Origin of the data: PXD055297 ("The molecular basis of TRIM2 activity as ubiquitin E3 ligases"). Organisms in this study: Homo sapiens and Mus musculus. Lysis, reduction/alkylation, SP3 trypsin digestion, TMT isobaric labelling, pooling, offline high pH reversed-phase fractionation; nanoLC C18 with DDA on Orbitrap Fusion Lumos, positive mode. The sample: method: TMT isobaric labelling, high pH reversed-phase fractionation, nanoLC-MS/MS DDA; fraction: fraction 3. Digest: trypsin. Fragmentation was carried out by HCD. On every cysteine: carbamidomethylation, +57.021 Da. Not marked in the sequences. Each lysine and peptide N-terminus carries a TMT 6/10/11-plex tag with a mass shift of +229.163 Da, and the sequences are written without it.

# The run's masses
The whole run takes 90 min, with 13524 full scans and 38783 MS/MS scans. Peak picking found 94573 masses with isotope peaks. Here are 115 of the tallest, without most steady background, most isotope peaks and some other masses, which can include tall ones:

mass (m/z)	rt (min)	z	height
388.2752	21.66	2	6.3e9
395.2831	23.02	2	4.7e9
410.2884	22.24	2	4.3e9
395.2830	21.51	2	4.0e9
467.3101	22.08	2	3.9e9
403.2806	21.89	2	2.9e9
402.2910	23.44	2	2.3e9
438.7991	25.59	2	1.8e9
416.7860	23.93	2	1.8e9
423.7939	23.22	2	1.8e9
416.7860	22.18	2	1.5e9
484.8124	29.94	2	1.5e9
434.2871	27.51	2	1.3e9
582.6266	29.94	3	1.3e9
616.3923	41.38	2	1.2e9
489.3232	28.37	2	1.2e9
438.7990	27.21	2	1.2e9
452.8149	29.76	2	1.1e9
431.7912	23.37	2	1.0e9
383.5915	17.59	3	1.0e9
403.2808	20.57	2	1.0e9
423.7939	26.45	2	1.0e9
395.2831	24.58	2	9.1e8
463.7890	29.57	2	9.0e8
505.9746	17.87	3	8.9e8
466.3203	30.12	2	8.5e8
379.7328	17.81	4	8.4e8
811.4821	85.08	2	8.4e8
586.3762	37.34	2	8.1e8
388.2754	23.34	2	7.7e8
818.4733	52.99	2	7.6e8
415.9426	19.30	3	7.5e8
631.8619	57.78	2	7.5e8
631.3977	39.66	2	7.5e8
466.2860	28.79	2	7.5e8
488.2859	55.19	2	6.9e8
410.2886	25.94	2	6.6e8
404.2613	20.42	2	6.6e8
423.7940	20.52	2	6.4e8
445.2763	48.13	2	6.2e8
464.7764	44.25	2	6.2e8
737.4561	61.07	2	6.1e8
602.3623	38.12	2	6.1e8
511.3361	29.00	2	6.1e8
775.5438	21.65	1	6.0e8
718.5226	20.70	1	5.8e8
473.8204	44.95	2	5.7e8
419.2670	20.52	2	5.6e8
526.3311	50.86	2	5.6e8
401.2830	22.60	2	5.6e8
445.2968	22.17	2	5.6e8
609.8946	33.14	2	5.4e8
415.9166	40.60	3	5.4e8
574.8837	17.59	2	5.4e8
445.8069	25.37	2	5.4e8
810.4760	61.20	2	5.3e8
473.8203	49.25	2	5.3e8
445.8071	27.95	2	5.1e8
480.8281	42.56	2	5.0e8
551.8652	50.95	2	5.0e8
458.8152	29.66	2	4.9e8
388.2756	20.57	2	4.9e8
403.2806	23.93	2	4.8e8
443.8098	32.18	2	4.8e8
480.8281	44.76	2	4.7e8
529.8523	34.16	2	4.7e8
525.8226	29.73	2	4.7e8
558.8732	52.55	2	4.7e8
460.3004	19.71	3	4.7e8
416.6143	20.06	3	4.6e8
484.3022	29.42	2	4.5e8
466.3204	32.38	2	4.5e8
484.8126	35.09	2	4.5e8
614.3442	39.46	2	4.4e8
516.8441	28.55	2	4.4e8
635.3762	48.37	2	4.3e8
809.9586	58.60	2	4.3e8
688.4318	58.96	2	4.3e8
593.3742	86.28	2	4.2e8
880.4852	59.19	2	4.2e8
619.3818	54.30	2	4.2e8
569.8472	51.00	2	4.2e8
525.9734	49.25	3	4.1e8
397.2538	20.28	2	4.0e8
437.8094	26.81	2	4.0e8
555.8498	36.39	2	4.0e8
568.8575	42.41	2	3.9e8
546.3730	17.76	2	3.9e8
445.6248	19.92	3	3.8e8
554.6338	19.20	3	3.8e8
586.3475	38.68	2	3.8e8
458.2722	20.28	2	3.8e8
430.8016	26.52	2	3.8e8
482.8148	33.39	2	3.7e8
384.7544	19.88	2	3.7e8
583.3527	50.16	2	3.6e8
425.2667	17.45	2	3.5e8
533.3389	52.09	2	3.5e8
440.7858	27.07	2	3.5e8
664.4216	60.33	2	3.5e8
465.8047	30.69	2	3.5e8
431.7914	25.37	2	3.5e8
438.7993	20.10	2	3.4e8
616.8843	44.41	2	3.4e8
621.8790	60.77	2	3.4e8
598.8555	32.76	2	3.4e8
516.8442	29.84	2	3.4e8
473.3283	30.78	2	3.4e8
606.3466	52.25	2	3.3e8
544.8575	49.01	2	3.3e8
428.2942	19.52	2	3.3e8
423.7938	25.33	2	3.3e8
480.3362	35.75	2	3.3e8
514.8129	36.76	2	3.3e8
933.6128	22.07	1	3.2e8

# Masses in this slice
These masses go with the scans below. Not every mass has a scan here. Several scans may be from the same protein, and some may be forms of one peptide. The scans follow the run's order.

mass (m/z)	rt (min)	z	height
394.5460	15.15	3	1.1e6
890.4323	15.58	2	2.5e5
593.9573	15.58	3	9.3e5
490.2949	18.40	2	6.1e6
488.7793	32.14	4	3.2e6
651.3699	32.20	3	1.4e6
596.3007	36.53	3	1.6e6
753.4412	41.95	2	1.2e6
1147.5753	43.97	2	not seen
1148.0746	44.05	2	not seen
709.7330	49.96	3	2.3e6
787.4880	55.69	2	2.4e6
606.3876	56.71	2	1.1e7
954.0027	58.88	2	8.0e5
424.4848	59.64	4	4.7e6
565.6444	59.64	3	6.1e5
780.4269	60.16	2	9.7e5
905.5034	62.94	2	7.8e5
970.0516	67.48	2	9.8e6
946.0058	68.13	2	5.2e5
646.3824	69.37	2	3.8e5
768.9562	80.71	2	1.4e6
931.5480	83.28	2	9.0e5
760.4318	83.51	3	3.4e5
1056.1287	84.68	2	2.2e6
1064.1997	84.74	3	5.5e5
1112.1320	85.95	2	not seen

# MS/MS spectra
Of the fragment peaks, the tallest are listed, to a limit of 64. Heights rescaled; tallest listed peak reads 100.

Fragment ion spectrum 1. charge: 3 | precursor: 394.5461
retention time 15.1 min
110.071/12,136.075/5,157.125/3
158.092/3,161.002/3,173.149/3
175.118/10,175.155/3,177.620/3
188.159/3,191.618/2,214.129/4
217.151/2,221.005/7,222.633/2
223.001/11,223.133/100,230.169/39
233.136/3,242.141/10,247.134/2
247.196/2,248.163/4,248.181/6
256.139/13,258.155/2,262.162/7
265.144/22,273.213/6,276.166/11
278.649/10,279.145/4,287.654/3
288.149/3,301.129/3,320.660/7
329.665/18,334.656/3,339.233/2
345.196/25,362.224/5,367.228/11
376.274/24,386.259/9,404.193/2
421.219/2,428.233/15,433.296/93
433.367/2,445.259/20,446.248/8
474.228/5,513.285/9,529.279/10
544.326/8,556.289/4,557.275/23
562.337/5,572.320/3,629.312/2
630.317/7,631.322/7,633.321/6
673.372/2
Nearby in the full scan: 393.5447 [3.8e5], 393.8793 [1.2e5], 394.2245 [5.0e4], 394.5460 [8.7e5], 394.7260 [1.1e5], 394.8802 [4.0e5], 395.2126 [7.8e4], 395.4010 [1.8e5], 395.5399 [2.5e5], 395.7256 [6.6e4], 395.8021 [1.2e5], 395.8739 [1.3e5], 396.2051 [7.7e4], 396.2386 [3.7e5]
ID: not identified

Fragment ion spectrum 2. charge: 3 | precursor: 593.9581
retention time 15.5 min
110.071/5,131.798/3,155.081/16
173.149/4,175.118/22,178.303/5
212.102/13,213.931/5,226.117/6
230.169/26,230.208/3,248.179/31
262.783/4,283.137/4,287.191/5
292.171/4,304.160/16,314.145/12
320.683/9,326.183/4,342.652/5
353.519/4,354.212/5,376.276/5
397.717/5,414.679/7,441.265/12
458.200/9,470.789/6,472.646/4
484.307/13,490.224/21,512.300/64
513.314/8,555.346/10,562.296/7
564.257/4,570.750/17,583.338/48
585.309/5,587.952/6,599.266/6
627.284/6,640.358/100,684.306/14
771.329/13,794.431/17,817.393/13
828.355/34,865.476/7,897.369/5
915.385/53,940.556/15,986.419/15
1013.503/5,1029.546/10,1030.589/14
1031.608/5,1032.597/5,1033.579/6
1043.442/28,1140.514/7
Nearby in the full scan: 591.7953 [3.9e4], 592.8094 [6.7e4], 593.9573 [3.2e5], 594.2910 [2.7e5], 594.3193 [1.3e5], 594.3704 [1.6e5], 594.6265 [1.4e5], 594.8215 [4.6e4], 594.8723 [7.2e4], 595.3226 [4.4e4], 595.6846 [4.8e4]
ID: GPGAAGPGASGSGHGEER
Conf.: 99%
Fragment assignments: H immonium 110.07 | internal PG 155.08 | y1 175.12 | internal GPG 212.10 | internal PGA 226.12 | whole tag 230.17 | internal AGPG 283.14 | b1 287.19 | y2 304.16 | y5^2+ 314.15 | y6^2+ 342.65 | y8^2+ 414.68 | b3 441.27 | y9^2+ 458.20 | a4 484.31 | y4 490.22 | b4 512.30 | a5 555.35 | y12^2+ 570.75 | b5 583.34 | prec-H2O^3+ 587.95 | y13^2+ 599.27 | y5 627.28 | b6 640.36 | y6 684.31 | y7 771.33 | b8 794.43 | y8 828.36 | b9 865.48 | y9-H2O 897.37 | y9 915.39 | y10 986.42 | y11 1043.44 | y12 1140.51

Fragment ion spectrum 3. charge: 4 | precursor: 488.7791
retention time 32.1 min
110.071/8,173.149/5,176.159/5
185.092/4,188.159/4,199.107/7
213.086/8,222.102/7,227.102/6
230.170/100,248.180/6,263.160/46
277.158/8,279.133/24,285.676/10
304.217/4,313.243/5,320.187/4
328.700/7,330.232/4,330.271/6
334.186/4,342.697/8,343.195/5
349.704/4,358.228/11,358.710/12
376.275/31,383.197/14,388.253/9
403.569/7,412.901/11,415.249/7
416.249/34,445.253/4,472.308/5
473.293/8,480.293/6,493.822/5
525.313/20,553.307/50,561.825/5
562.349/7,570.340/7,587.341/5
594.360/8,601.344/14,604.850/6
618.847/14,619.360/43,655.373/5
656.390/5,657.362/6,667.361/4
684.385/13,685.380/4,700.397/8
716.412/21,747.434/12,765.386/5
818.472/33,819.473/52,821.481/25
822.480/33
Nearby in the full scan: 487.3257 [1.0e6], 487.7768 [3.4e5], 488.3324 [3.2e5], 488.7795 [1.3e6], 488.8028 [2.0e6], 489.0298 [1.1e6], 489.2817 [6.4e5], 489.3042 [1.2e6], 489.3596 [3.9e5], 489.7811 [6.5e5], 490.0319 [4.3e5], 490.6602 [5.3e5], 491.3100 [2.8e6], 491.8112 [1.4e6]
ID: WHPDKNPENK
Conf.: 99%
Fragment assignments: H immonium 110.07 | whole tag 230.17 | b2^2+ 277.16 | y4-H2O^2+ 349.70 | y4^2+ 358.71 | y1 376.28 | b4^2+ 383.20 | a1 388.25 | b6^3+ 412.90 | b1 416.25 | b7^3+ 445.25 | y2-H2O 472.31 | y2-NH3 473.29 | a2 525.31 | b2 553.31 | b5^2+ 561.83 | internal PDK 570.34 | y6^2+ 594.36 | y3-H2O 601.34 | b6^2+ 618.85 | y3 619.36 | internal PDKN 684.39 | y8^2+ 700.40 | y4 716.41 | b4 765.39

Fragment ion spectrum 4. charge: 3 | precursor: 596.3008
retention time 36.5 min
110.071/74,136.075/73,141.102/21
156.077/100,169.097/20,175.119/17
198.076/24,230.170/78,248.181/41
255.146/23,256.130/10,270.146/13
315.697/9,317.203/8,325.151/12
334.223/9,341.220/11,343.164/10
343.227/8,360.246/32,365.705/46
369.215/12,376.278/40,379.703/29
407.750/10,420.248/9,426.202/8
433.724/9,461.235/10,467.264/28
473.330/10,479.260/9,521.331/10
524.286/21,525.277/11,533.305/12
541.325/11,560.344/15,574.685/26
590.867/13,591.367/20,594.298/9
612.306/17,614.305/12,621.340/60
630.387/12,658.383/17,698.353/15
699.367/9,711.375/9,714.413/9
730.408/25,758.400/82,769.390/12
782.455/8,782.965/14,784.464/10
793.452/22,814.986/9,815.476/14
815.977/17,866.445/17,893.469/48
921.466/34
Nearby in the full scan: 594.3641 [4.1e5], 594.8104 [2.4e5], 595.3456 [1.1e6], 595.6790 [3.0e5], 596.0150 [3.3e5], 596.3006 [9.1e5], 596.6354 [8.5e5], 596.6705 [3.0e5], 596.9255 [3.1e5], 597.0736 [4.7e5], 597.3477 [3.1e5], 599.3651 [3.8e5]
ID: no peptide assigned

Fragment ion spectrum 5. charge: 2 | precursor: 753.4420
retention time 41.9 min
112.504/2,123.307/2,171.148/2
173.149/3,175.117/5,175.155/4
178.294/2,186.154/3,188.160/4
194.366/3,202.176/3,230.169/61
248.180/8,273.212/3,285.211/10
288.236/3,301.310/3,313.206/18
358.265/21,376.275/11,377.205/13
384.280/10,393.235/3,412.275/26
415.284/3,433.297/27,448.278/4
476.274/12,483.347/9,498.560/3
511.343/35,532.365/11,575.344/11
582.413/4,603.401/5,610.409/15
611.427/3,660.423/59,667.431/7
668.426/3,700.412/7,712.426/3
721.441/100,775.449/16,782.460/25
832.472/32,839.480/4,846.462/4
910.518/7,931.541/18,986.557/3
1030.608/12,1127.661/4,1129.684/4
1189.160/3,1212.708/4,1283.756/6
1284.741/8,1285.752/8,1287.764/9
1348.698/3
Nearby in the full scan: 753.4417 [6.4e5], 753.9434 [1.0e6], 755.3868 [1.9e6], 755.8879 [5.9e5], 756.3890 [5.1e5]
ID: M[Oxidation]VVVGN[Deamidated]GAVGK
Conf.: 99%
Fragment assignments: whole tag 230.17 | y1-H2O 358.27 | y1 376.28 | b1 377.21 | b2-CH4SO 412.28 | y2-H2O 415.28 | y2 433.30 | a2 448.28 | b2 476.27 | b3-CH4SO 511.34 | y3 532.37 | b3 575.34 | y4 603.40 | b4-CH4SO 610.41 | y5 660.42 | b5-CH4SO 667.43 | prec-CH4SO^2+ 721.44 | y6 775.45 | b6-CH4SO 782.46 | y7 832.47 | b7-CH4SO 839.48 | b6 846.46 | b8-CH4SO 910.52 | y8 931.54 | y9 1030.61 | y10 1129.68

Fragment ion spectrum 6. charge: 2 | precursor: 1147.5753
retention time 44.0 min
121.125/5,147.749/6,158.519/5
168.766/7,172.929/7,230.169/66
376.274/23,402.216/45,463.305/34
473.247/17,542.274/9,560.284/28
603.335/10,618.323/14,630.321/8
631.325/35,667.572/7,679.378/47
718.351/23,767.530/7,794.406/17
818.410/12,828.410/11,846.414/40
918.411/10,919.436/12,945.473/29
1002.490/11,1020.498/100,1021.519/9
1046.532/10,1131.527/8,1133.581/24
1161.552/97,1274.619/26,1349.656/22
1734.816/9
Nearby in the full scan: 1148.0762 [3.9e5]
ID: GDASASQVTDIPEDSESK
Conf.: 99%
Fragment assignments: whole tag 230.17 | y1 376.27 | b2 402.22 | y2 463.31 | b3 473.25 | b4-H2O 542.27 | b4 560.28 | b5 631.33 | y4 679.38 | b6 718.35 | y5 794.41 | a7 818.41 | b7-H2O 828.41 | b7 846.41 | b8 945.47 | y7-H2O 1002.49 | y7 1020.50 | b9 1046.53 | y8 1133.58 | b10 1161.55 | b11 1274.62 | y10 1349.66

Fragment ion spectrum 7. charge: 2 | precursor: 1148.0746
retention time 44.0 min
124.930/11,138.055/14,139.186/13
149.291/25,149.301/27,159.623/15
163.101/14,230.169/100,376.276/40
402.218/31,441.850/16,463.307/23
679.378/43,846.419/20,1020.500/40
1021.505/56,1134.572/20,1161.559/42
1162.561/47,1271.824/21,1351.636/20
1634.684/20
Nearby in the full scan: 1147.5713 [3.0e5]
ID: GDASASQVTDIPEDSESK at M+1
Conf.: 90%
Fragment assignments: whole tag 230.17 | y1 376.28 | b2 402.22 | y2 463.31 | y4 679.38 | b7 846.42 | y7 1020.50 | y7 13C 1021.51 | b10 1161.56 | b10 13C 1162.56

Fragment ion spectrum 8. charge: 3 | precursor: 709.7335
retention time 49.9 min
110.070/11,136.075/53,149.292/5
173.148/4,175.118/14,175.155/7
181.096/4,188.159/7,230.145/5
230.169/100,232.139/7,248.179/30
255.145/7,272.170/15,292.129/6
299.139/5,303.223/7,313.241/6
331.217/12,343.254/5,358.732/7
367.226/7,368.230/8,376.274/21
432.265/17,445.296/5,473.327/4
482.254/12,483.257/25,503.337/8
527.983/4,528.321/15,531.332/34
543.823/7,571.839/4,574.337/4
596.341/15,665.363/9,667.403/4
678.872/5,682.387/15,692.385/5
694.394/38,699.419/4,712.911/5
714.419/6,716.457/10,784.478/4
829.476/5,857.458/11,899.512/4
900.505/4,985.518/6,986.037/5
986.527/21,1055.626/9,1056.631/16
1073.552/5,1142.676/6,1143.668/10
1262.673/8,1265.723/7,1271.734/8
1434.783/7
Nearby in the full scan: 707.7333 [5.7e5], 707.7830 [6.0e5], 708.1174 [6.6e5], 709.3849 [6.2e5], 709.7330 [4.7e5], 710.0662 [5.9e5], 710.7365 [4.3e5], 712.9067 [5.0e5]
ID: TTVYYQSPLESKPR
Conf.: 99%
Fragment assignments: Y immonium 136.08 | y1 175.12 | whole tag 230.17 | y2-NH3 255.15 | y2 272.17 | a1 303.22 | b1 331.22 | y4^2+ 358.73 | b2 432.27 | a3 503.34 | y7^2+ 528.32 | b3 531.33 | y8^2+ 571.84 | internal ESK 574.34 | b4 694.39 | y4 716.46 | internal PLESK 784.48 | b5 857.46 | b6 985.52 | y7 1055.63 | y8 1142.68

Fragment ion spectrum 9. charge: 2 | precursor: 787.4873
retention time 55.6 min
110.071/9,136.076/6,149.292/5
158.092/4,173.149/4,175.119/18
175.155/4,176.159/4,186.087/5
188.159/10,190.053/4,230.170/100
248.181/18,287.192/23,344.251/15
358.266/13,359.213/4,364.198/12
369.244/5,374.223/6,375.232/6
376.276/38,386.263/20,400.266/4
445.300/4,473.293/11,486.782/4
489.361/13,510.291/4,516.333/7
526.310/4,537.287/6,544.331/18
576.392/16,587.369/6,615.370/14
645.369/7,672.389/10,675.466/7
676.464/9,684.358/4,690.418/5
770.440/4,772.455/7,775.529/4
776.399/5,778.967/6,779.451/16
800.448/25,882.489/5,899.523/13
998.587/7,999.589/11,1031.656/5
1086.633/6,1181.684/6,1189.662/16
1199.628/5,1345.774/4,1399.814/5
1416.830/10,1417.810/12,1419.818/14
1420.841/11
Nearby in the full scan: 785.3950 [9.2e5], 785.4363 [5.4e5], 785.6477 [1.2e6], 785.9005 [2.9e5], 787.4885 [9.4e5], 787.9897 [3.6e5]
ID: GVSAAGQVVSLK
Conf.: 99%
Fragment assignments: whole tag 230.17 | b1 287.19 | a2 358.27 | y1 376.28 | b2 386.26 | a3 445.30 | b3 473.29 | y2 489.36 | a4 516.33 | b4 544.33 | y3 576.39 | b5 615.37 | b6 672.39 | y4 675.47 | a7 772.46 | prec-NH3^2+ 778.97 | b7 800.45 | b8-NH3 882.49 | b8 899.52 | b9 998.59 | b11-NH3 1181.68

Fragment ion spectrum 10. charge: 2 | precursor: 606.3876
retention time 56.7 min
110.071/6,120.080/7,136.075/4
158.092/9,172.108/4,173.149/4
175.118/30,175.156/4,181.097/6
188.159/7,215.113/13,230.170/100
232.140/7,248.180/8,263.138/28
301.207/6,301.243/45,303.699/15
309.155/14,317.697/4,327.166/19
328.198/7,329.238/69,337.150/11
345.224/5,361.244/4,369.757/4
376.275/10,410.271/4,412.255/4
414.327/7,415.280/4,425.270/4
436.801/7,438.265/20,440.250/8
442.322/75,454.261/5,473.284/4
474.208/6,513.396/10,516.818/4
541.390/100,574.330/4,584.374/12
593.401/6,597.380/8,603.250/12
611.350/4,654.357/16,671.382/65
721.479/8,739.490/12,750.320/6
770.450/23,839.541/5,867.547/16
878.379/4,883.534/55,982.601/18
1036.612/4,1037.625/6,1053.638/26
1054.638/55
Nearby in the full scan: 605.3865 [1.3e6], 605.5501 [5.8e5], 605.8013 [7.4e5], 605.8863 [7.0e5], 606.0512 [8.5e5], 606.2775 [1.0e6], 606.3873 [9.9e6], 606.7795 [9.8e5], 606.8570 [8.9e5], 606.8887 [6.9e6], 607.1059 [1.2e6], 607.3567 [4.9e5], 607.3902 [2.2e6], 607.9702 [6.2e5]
ID: VLVPTQIGR
Conf.: 99%
Fragment assignments: y1-NH3 158.09 | y1 175.12 | y2-NH3 215.11 | whole tag 230.17 | y2 232.14 | a1 301.24 | internal PTQ-H2O 309.16 | internal PTQ 327.17 | y3-NH3 328.20 | b1 329.24 | y3 345.22 | a2 414.33 | internal PTQI 440.25 | b2 442.32 | y4 473.28 | a3 513.40 | b3 541.39 | y5 574.33 | prec-H2O^2+ 597.38 | y6-NH3 654.36 | y6 671.38 | b5-H2O 721.48 | b5 739.49 | y7 770.45 | b6 867.55 | y8 883.53

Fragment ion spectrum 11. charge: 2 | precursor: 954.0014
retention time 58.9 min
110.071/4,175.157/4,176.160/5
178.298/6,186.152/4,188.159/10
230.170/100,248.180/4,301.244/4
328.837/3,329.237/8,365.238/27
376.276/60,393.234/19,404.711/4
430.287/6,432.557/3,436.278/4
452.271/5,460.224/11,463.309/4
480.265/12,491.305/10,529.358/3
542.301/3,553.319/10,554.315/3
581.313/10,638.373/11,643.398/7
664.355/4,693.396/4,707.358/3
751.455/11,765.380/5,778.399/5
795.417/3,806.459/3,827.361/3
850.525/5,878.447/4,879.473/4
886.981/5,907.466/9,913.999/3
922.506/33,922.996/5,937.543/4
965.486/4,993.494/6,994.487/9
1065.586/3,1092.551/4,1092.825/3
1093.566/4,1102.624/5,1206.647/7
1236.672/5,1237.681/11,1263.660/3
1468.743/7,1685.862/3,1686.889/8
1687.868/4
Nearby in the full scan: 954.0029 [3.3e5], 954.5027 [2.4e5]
ID: YSTM[Oxidation]NQSVLFDK
Conf.: 99%
Fragment assignments: whole tag 230.17 | a1 365.24 | y1 376.28 | b1 393.23 | a2 452.27 | b2 480.27 | y2 491.31 | a3 553.32 | b3 581.31 | y3 638.37 | b4-CH4SO 664.36 | y4 751.46 | y5 850.53 | b8-CH4SO 1092.55

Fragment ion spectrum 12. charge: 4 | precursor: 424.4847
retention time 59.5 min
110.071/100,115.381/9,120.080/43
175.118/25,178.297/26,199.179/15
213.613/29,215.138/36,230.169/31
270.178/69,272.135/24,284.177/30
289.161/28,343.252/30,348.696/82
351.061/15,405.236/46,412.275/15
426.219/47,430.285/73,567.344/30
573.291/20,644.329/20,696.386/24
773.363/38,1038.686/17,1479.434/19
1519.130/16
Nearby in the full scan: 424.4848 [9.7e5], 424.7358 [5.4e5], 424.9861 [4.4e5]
ID: LSHELLEAFHNR
Conf.: 99%
Fragment assignments: H immonium 110.07 | F immonium 120.08 | y1 175.12 | y3^2+ 213.61 | whole tag 230.17 | y2-NH3 272.14 | b3^2+ 284.18 | y2 289.16 | b1 343.25 | b4^2+ 348.70 | b5^2+ 405.24 | b2-H2O 412.28 | y3 426.22 | b2 430.29 | b3 567.34 | y4 573.29 | y5 644.33 | b4 696.39 | y6 773.36

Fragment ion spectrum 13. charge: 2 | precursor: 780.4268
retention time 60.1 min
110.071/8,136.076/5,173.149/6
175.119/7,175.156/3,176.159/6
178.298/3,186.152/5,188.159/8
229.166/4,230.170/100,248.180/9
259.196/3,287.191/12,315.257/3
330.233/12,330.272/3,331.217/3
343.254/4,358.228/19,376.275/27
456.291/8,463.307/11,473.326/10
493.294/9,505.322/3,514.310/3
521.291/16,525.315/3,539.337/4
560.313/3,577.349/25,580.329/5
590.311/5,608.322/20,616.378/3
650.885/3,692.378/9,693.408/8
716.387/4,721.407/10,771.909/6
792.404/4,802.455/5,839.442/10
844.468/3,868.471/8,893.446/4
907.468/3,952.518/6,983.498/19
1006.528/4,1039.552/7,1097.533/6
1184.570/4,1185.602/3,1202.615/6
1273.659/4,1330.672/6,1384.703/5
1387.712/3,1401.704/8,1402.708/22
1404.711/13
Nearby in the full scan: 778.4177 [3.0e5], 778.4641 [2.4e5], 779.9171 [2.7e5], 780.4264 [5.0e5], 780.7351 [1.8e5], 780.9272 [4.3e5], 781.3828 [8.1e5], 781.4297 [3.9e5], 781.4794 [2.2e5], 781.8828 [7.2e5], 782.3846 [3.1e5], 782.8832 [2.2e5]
ID: GAYSLFDNSK
Conf.: 99%
Fragment assignments: Y immonium 136.08 | whole tag 230.17 | a1 259.20 | b1 287.19 | a2 330.23 | b2 358.23 | y1 376.28 | y2 463.31 | a3 493.29 | b3 521.29 | y3 577.35 | a4 580.33 | b4-H2O 590.31 | b4 608.32 | y4 692.38 | a5 693.41 | b5 721.41 | prec-NH3^2+ 771.91 | y5 839.44 | b6 868.47 | y6 952.52 | b7 983.50 | y7 1039.55 | b8 1097.53 | b9 1184.57 | y8-NH3 1185.60 | y8 1202.62 | y9 1273.66

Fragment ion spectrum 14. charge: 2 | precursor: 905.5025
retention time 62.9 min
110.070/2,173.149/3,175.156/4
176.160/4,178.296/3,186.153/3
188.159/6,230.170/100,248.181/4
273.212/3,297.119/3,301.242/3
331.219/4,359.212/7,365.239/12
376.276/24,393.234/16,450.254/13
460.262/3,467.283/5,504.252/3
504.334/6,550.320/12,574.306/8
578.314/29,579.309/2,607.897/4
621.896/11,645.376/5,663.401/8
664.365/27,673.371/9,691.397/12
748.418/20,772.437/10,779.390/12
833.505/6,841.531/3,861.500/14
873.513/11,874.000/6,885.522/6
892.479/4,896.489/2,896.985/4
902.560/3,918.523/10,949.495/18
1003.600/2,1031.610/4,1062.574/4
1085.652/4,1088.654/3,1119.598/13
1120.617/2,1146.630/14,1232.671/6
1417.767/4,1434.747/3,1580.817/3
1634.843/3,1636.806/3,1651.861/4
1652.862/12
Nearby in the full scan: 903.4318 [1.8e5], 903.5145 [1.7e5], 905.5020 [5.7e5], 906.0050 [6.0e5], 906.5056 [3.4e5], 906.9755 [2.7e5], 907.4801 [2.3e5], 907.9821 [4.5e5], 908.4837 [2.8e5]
ID: YGQLGLGIDCQK
Conf.: 99%
Fragment assignments: whole tag 230.17 | a1 365.24 | y1 376.28 | b1 393.23 | b2 450.25 | y2 504.33 | a3 550.32 | b3 578.31 | a4 663.40 | y3 664.37 | b4 691.40 | b5 748.42 | y4 779.39 | a6 833.51 | b6 861.50 | y5 892.48 | prec-H2O^2+ 896.49 | prec-NH3^2+ 896.99 | b7 918.52 | y6 949.50 | b8 1031.61 | y7 1062.57 | y8 1119.60 | b9 1146.63 | y9 1232.67 | y11 1417.77

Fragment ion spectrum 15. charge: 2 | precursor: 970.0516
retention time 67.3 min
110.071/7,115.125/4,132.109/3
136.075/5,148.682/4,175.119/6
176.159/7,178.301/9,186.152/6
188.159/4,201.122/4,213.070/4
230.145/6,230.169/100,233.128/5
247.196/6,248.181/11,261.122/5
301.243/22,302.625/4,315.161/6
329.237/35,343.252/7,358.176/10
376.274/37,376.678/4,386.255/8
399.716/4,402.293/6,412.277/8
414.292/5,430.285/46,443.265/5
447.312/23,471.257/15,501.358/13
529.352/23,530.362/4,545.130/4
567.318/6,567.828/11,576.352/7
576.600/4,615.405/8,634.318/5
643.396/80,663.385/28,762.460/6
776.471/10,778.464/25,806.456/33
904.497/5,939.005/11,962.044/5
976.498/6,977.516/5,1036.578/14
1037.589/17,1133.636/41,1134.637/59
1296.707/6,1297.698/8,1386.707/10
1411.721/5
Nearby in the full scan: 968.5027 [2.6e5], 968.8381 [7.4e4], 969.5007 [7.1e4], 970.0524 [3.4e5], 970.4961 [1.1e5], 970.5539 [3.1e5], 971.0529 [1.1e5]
ID: VTVNYPPYISEAK
Conf.: 99%
Fragment assignments: Y immonium 136.08 | internal TV 201.12 | whole tag 230.17 | internal YP-CO 233.13 | internal YP 261.12 | a1 301.24 | b1 329.24 | internal YPP 358.18 | y1 376.27 | a2 402.29 | b2-H2O 412.28 | b2 430.29 | y2 447.31 | internal PPYI 471.26 | a3 501.36 | b3 529.35 | y8^2+ 567.32 | y3 576.35 | a4 615.41 | b4 643.40 | y4 663.39 | y5 776.47 | a5 778.46 | b5 806.46 | y7 1036.58 | y7 13C 1037.59 | y8 1133.64 | y9 1296.71

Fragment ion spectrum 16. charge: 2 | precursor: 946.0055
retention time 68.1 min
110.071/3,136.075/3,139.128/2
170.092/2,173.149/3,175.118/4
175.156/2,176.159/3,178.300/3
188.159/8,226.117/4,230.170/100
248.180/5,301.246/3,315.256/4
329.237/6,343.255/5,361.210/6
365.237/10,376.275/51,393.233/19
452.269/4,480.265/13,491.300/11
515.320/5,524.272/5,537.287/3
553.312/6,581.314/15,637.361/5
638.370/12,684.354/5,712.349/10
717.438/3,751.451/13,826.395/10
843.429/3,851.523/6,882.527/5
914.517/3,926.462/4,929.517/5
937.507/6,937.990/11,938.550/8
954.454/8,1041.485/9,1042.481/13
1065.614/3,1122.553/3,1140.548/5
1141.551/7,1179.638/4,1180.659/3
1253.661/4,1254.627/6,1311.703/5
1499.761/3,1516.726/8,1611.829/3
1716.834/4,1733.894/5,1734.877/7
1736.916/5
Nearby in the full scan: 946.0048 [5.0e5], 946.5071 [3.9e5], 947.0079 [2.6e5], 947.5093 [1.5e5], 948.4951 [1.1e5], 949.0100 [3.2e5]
Compared with scan 11, the neutral mass is about 15.99 Da lighter. Recurring here: scan 11's b1, b2, b3, y1, y2, y3 and y4.
ID: YSTMNQSVLFDK
Conf.: 99%
Fragment assignments: Y immonium 136.08 | whole tag 230.17 | a1 365.24 | y1 376.28 | b1 393.23 | a2 452.27 | b2 480.27 | y2 491.30 | a3 553.31 | b3 581.31 | y3 638.37 | a4 684.35 | b4 712.35 | y4 751.45 | b5 826.40 | a6 926.46 | b6 954.45 | b7 1041.49 | y7 1065.61 | b8-H2O 1122.55 | b8 1140.55 | b8 13C 1141.55 | y8 1179.64

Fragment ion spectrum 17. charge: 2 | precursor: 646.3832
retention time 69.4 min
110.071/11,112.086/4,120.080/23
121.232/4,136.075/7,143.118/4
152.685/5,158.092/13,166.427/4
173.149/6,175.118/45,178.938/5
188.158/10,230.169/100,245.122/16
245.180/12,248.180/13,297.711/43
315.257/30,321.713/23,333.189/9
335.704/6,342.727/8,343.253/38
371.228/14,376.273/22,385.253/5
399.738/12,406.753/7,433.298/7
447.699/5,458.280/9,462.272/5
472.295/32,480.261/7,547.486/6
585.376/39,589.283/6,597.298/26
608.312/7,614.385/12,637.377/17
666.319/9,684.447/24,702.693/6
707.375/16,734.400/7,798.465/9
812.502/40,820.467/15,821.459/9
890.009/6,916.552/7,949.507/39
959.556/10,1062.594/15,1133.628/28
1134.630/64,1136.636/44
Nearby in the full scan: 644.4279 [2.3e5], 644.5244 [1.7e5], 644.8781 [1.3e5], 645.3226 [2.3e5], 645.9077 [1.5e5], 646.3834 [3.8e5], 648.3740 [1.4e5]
ID: IEIVQFASR
Conf.: 99%
Fragment assignments: R-NH3 immonium 112.09 | F immonium 120.08 | y1-NH3 158.09 | y1 175.12 | whole tag 230.17 | y2-NH3 245.12 | a1 315.26 | y3 333.19 | b1 343.25 | b2 472.30 | y4 480.26 | b3 585.38 | y5 608.31 | prec-H2O^2+ 637.38 | b4 684.45 | y6 707.38 | b5 812.50 | y7 820.47 | y8 949.51

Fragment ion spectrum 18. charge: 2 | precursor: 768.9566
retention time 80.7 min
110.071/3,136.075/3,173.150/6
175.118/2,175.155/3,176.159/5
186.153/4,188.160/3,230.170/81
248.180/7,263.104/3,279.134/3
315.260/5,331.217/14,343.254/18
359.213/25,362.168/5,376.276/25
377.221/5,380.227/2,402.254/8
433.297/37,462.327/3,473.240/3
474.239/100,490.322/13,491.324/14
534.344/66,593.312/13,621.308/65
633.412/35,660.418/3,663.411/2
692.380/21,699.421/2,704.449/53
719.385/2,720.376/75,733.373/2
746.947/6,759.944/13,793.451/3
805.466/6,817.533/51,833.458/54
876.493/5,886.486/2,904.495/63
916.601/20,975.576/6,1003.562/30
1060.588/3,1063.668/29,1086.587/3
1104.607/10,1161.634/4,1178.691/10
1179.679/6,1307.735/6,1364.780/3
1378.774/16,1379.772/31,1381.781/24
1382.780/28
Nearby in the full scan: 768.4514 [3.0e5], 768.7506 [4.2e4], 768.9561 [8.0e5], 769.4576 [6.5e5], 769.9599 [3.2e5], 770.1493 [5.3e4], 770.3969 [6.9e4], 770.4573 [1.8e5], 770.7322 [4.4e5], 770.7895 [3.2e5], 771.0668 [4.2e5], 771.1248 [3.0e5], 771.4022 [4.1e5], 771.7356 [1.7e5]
ID: EDFVLAVTGK
Conf.: 99%
Fragment assignments: whole tag 230.17 | internal DF 263.10 | a1 331.22 | b1 359.21 | internal DFV 362.17 | y1 376.28 | y2 433.30 | b2 474.24 | y3 534.34 | a3 593.31 | b3 621.31 | y4 633.41 | a4 692.38 | y5 704.45 | b4 720.38 | prec-H2O^2+ 759.94 | a5 805.47 | y6 817.53 | b5 833.46 | b6-H2O 886.49 | b6 904.50 | y7 916.60 | a7 975.58 | b7 1003.56 | y8 1063.67 | b8 1104.61 | b9 1161.63 | y9 1178.69

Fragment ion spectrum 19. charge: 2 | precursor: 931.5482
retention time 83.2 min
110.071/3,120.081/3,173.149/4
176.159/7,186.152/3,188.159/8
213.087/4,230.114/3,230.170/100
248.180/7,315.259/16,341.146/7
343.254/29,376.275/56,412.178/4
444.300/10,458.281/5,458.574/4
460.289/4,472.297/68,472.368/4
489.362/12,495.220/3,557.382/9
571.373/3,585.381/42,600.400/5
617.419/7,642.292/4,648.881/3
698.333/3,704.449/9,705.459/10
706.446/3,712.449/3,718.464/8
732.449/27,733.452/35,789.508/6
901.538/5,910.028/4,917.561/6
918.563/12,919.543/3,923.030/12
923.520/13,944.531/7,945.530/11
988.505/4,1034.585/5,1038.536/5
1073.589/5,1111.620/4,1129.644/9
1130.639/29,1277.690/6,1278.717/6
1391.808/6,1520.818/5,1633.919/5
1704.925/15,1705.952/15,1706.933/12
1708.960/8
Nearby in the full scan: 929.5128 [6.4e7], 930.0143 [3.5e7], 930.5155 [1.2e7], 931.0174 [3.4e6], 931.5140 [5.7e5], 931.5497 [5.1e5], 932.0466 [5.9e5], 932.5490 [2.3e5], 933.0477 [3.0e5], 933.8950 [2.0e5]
ID: LELFPDQATQLK at M+1
Conf.: 99%
Fragment assignments: F immonium 120.08 | internal PD 213.09 | internal TQ 230.11 | whole tag 230.17 | a1 315.26 | internal PDQ 341.15 | b1 343.25 | y1 376.28 | a2 444.30 | b2 472.30 | y2 489.36 | a3 557.38 | b3 585.38 | y3 617.42 | a4 704.45 | a4 13C 705.46 | y4 718.46 | b4 732.45 | b4 13C 733.45 | y5 789.51 | y6 917.56 | y6 13C 918.56 | b6 944.53 | b6 13C 945.53 | y8-H2O 1111.62 | y8 1129.64 | y8 13C 1130.64

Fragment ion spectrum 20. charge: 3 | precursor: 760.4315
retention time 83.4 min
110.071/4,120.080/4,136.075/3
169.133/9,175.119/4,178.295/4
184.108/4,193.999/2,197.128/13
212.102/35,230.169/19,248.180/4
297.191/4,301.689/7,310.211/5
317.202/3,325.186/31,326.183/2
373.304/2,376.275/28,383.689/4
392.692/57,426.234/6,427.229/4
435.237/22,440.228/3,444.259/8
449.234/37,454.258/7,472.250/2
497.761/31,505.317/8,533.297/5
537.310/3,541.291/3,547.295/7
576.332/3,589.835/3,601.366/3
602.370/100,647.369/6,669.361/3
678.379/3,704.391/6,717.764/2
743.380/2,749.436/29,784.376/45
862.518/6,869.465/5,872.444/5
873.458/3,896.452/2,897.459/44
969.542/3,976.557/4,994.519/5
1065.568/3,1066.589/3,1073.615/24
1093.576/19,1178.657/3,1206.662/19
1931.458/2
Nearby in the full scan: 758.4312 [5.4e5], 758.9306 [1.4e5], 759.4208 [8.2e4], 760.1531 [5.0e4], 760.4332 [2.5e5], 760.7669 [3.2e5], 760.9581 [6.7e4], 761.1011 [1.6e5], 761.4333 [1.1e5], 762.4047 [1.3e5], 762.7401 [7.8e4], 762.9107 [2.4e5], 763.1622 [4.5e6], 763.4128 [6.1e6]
ID: SHSQDIPVIPNLFPEK
Conf.: 99%
Fragment assignments: H immonium 110.07 | F immonium 120.08 | internal PV-CO 169.13 | internal PN-CO 184.11 | internal PV 197.13 | internal PN 212.10 | whole tag 230.17 | y3^2+ 301.69 | internal IPV 310.21 | b1 317.20 | internal IPN 325.19 | y1 376.28 | b5-H2O^2+ 383.69 | b5^2+ 392.69 | b6-H2O^2+ 440.23 | b6^2+ 449.23 | b2 454.26 | internal PNLF 472.25 | b7^2+ 497.76 | y2 505.32 | y7^2+ 537.31 | b3 541.29 | b8^2+ 547.30 | y3 602.37 | y4 749.44 | b5 784.38 | y5 862.52 | a6 869.47 | b6 897.46 | y6 976.56 | b7 994.52 | y7 1073.62 | b8 1093.58 | b9 1206.66

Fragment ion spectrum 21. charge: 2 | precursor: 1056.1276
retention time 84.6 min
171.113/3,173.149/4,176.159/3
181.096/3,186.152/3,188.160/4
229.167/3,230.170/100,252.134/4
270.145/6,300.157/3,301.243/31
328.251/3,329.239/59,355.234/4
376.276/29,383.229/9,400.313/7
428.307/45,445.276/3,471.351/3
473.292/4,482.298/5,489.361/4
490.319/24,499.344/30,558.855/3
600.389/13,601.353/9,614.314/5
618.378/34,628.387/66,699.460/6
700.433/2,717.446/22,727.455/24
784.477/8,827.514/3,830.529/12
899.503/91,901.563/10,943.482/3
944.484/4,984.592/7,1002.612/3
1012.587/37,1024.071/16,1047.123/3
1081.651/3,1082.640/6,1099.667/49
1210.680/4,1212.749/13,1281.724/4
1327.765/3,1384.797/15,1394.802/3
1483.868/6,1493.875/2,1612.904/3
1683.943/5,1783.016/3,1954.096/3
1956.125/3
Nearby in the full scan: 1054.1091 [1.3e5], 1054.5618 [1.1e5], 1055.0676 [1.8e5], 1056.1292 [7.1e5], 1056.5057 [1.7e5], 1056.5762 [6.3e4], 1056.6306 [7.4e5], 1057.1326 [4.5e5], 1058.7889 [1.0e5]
ID: VVAEVGDIPTALVQNK
Conf.: 99%
Fragment assignments: internal VA 171.11 | whole tag 230.17 | internal PTA-H2O 252.13 | internal PTA 270.15 | internal VAE 300.16 | a1 301.24 | b1 329.24 | y1 376.28 | internal IPTA 383.23 | a2 400.31 | b2 428.31 | a3 471.35 | y2-NH3 473.29 | internal PTALV 482.30 | y2 490.32 | b3 499.34 | a4 600.39 | y3-NH3 601.35 | y3 618.38 | b4 628.39 | a5 699.46 | y4 717.45 | b5 727.46 | b6 784.48 | y5 830.53 | b7 899.50 | y6 901.56 | a8 984.59 | y7 1002.61 | b8 1012.59 | prec-H2O^2+ 1047.12 | y8-H2O 1081.65 | y8-NH3 1082.64 | y8 1099.67 | b10 1210.68 | y9 1212.75 | b11 1281.72 | y11 1384.80 | b12 1394.80 | y12 1483.87 | b13 1493.88 | y13 1612.90 | y14 1683.94 | y15 1783.02

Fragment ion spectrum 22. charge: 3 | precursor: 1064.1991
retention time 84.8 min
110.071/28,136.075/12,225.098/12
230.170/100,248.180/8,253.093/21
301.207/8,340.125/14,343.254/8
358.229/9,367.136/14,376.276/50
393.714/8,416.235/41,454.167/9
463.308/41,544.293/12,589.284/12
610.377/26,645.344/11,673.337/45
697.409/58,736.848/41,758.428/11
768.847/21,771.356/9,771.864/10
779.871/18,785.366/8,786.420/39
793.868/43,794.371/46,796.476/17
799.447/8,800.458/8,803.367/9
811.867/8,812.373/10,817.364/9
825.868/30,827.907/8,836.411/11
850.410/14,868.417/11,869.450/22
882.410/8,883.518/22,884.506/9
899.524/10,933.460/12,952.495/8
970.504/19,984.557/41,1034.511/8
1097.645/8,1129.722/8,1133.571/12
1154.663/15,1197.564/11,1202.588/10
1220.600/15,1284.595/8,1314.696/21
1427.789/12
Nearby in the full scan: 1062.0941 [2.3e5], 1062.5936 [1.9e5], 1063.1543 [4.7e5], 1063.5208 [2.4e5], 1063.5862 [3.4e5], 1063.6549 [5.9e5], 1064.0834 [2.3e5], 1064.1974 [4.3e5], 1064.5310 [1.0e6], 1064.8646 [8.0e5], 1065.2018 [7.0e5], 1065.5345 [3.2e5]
ID: ADQELM[Oxidation]TYSHDNIICGITSVSFSK
Conf.: 99%
Fragment assignments: H immonium 110.07 | Y immonium 136.08 | internal SH 225.10 | whole tag 230.17 | internal HD 253.09 | b1 301.21 | internal SHD 340.13 | internal HDN 367.14 | y1 376.28 | b2 416.24 | internal SHDN 454.17 | y2 463.31 | b3 544.29 | y3 610.38 | a4 645.34 | b4 673.34 | y4 697.41 | a5 758.43 | b11^2+ 768.85 | b5 786.42 | y5 796.48 | b12^2+ 825.87 | b13^2+ 882.41 | b6 933.46 | b7-CH4SO 970.50 | y7 984.56 | b7 1034.51 | y8 1097.65 | b8-CH4SO 1133.57 | y9 1154.66 | b8 1197.56 | b9-CH4SO 1220.60 | b9 1284.60 | y10 1314.70 | y11 1427.79

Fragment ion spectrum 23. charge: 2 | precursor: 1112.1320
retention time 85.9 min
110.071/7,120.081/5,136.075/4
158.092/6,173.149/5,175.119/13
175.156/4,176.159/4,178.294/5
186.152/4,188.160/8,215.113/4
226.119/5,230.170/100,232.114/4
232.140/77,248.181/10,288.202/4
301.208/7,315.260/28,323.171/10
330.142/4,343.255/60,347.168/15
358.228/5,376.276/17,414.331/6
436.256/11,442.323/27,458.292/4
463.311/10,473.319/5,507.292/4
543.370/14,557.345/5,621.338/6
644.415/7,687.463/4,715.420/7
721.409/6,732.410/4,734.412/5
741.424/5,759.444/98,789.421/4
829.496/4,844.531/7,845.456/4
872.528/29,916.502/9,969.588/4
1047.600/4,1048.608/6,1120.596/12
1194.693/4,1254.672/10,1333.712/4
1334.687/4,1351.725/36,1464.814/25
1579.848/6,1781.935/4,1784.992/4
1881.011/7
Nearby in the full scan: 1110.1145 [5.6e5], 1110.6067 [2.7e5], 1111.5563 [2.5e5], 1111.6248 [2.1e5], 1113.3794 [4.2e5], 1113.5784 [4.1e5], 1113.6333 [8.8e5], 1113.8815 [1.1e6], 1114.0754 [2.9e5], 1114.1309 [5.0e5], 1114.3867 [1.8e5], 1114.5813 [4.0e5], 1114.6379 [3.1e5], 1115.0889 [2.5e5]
ID: LVTTDLPPQLANLTVAN[Deamidated]GR
Conf.: 99%
Fragment assignments: y1-NH3 158.09 | y1 175.12 | y2-NH3 215.11 | internal PQ 226.12 | whole tag 230.17 | y2 232.14 | a1 315.26 | internal PPQ 323.17 | y3-NH3 330.14 | b1 343.26 | y3 347.17 | a2 414.33 | internal LPPQ 436.26 | b2 442.32 | internal PPQLA 507.29 | b3 543.37 | internal PPQLAN 621.34 | b4 644.42 | b5 759.44 | a6 844.53 | y8 845.46 | b6 872.53 | b7 969.59 | b9 1194.69 | y12 1254.67 | y13-H2O 1333.71 | y13 1351.73 | y14 1464.81 | y15 1579.85 | y17 1781.94 | y18 1881.01

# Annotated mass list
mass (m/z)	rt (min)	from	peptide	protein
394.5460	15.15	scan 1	no label	-
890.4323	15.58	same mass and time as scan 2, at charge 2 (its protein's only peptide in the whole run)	GPGAAGPGASGSGHGEER	Adra2a (rests on one peptide)
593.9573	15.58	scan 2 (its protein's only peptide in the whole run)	GPGAAGPGASGSGHGEER	Adra2a (rests on one peptide)
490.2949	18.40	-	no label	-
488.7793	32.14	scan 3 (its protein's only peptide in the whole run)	WHPDKNPENK	Dnajb6 (or a close relative) (rests on one peptide)
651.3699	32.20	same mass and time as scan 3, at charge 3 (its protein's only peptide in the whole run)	WHPDKNPENK	Dnajb6 (or a close relative) (rests on one peptide)
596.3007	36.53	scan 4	no label	-
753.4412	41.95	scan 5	M[Oxidation]VVVGN[Deamidated]GAVGK	Rab23
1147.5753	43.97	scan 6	GDASASQVTDIPEDSESK	Atad2
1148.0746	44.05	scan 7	GDASASQVTDIPEDSESK at M+1	Atad2
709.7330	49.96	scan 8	TTVYYQSPLESKPR	Atad2
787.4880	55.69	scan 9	GVSAAGQVVSLK	Pus1
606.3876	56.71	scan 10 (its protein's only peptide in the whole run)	VLVPTQIGR	RIKEN cDNA 2410002F23 gene (Q3TE80) (rests on one peptide)
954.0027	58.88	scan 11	YSTM[Oxidation]NQSVLFDK	Atad2
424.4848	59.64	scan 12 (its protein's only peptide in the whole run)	LSHELLEAFHNR	Mrps7 (rests on one peptide)
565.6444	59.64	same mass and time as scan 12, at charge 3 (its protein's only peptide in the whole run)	LSHELLEAFHNR	Mrps7 (rests on one peptide)
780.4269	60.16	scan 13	GAYSLFDNSK	Med14
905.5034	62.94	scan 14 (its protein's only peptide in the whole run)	YGQLGLGIDCQK	Herc4 (rests on one peptide)
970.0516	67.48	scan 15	VTVNYPPYISEAK	Ntm
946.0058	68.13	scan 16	YSTMNQSVLFDK	Atad2
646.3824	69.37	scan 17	IEIVQFASR	Med14
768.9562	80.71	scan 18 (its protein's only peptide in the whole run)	EDFVLAVTGK	Nfic (rests on one peptide)
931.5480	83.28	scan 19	LELFPDQATQLK at M+1	Med14
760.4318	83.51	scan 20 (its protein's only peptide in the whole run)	SHSQDIPVIPNLFPEK	Slc5a6 (rests on one peptide)
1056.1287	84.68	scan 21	VVAEVGDIPTALVQNK	Rab23
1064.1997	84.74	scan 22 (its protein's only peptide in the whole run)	ADQELM[Oxidation]TYSHDNIICGITSVSFSK	Gnb1 (rests on one peptide)
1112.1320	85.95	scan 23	LVTTDLPPQLANLTVAN[Deamidated]GR	Med14

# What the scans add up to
- Scans 5 and 21: 2 peptides of Ras-related protein Rab-23 (Rab23, P35288). These scans cover residues 12-22 and 107-122 of its 237 residues.
- Scans 6, 7, 8, 11 and 16: 3 peptides of ATPase family AAA domain-containing protein 2 (Atad2, G3X963). These scans cover residues 162-173, 280-293 and 1245-1262 of its 1364 residues.
- Scans 13, 17, 19 and 23: 4 peptides of Mediator of RNA polymerase II transcription subunit 14 (Med14, A2ABV5). These scans cover residues 89-97, 209-227, 945-954 and 1327-1338 of its 1459 residues.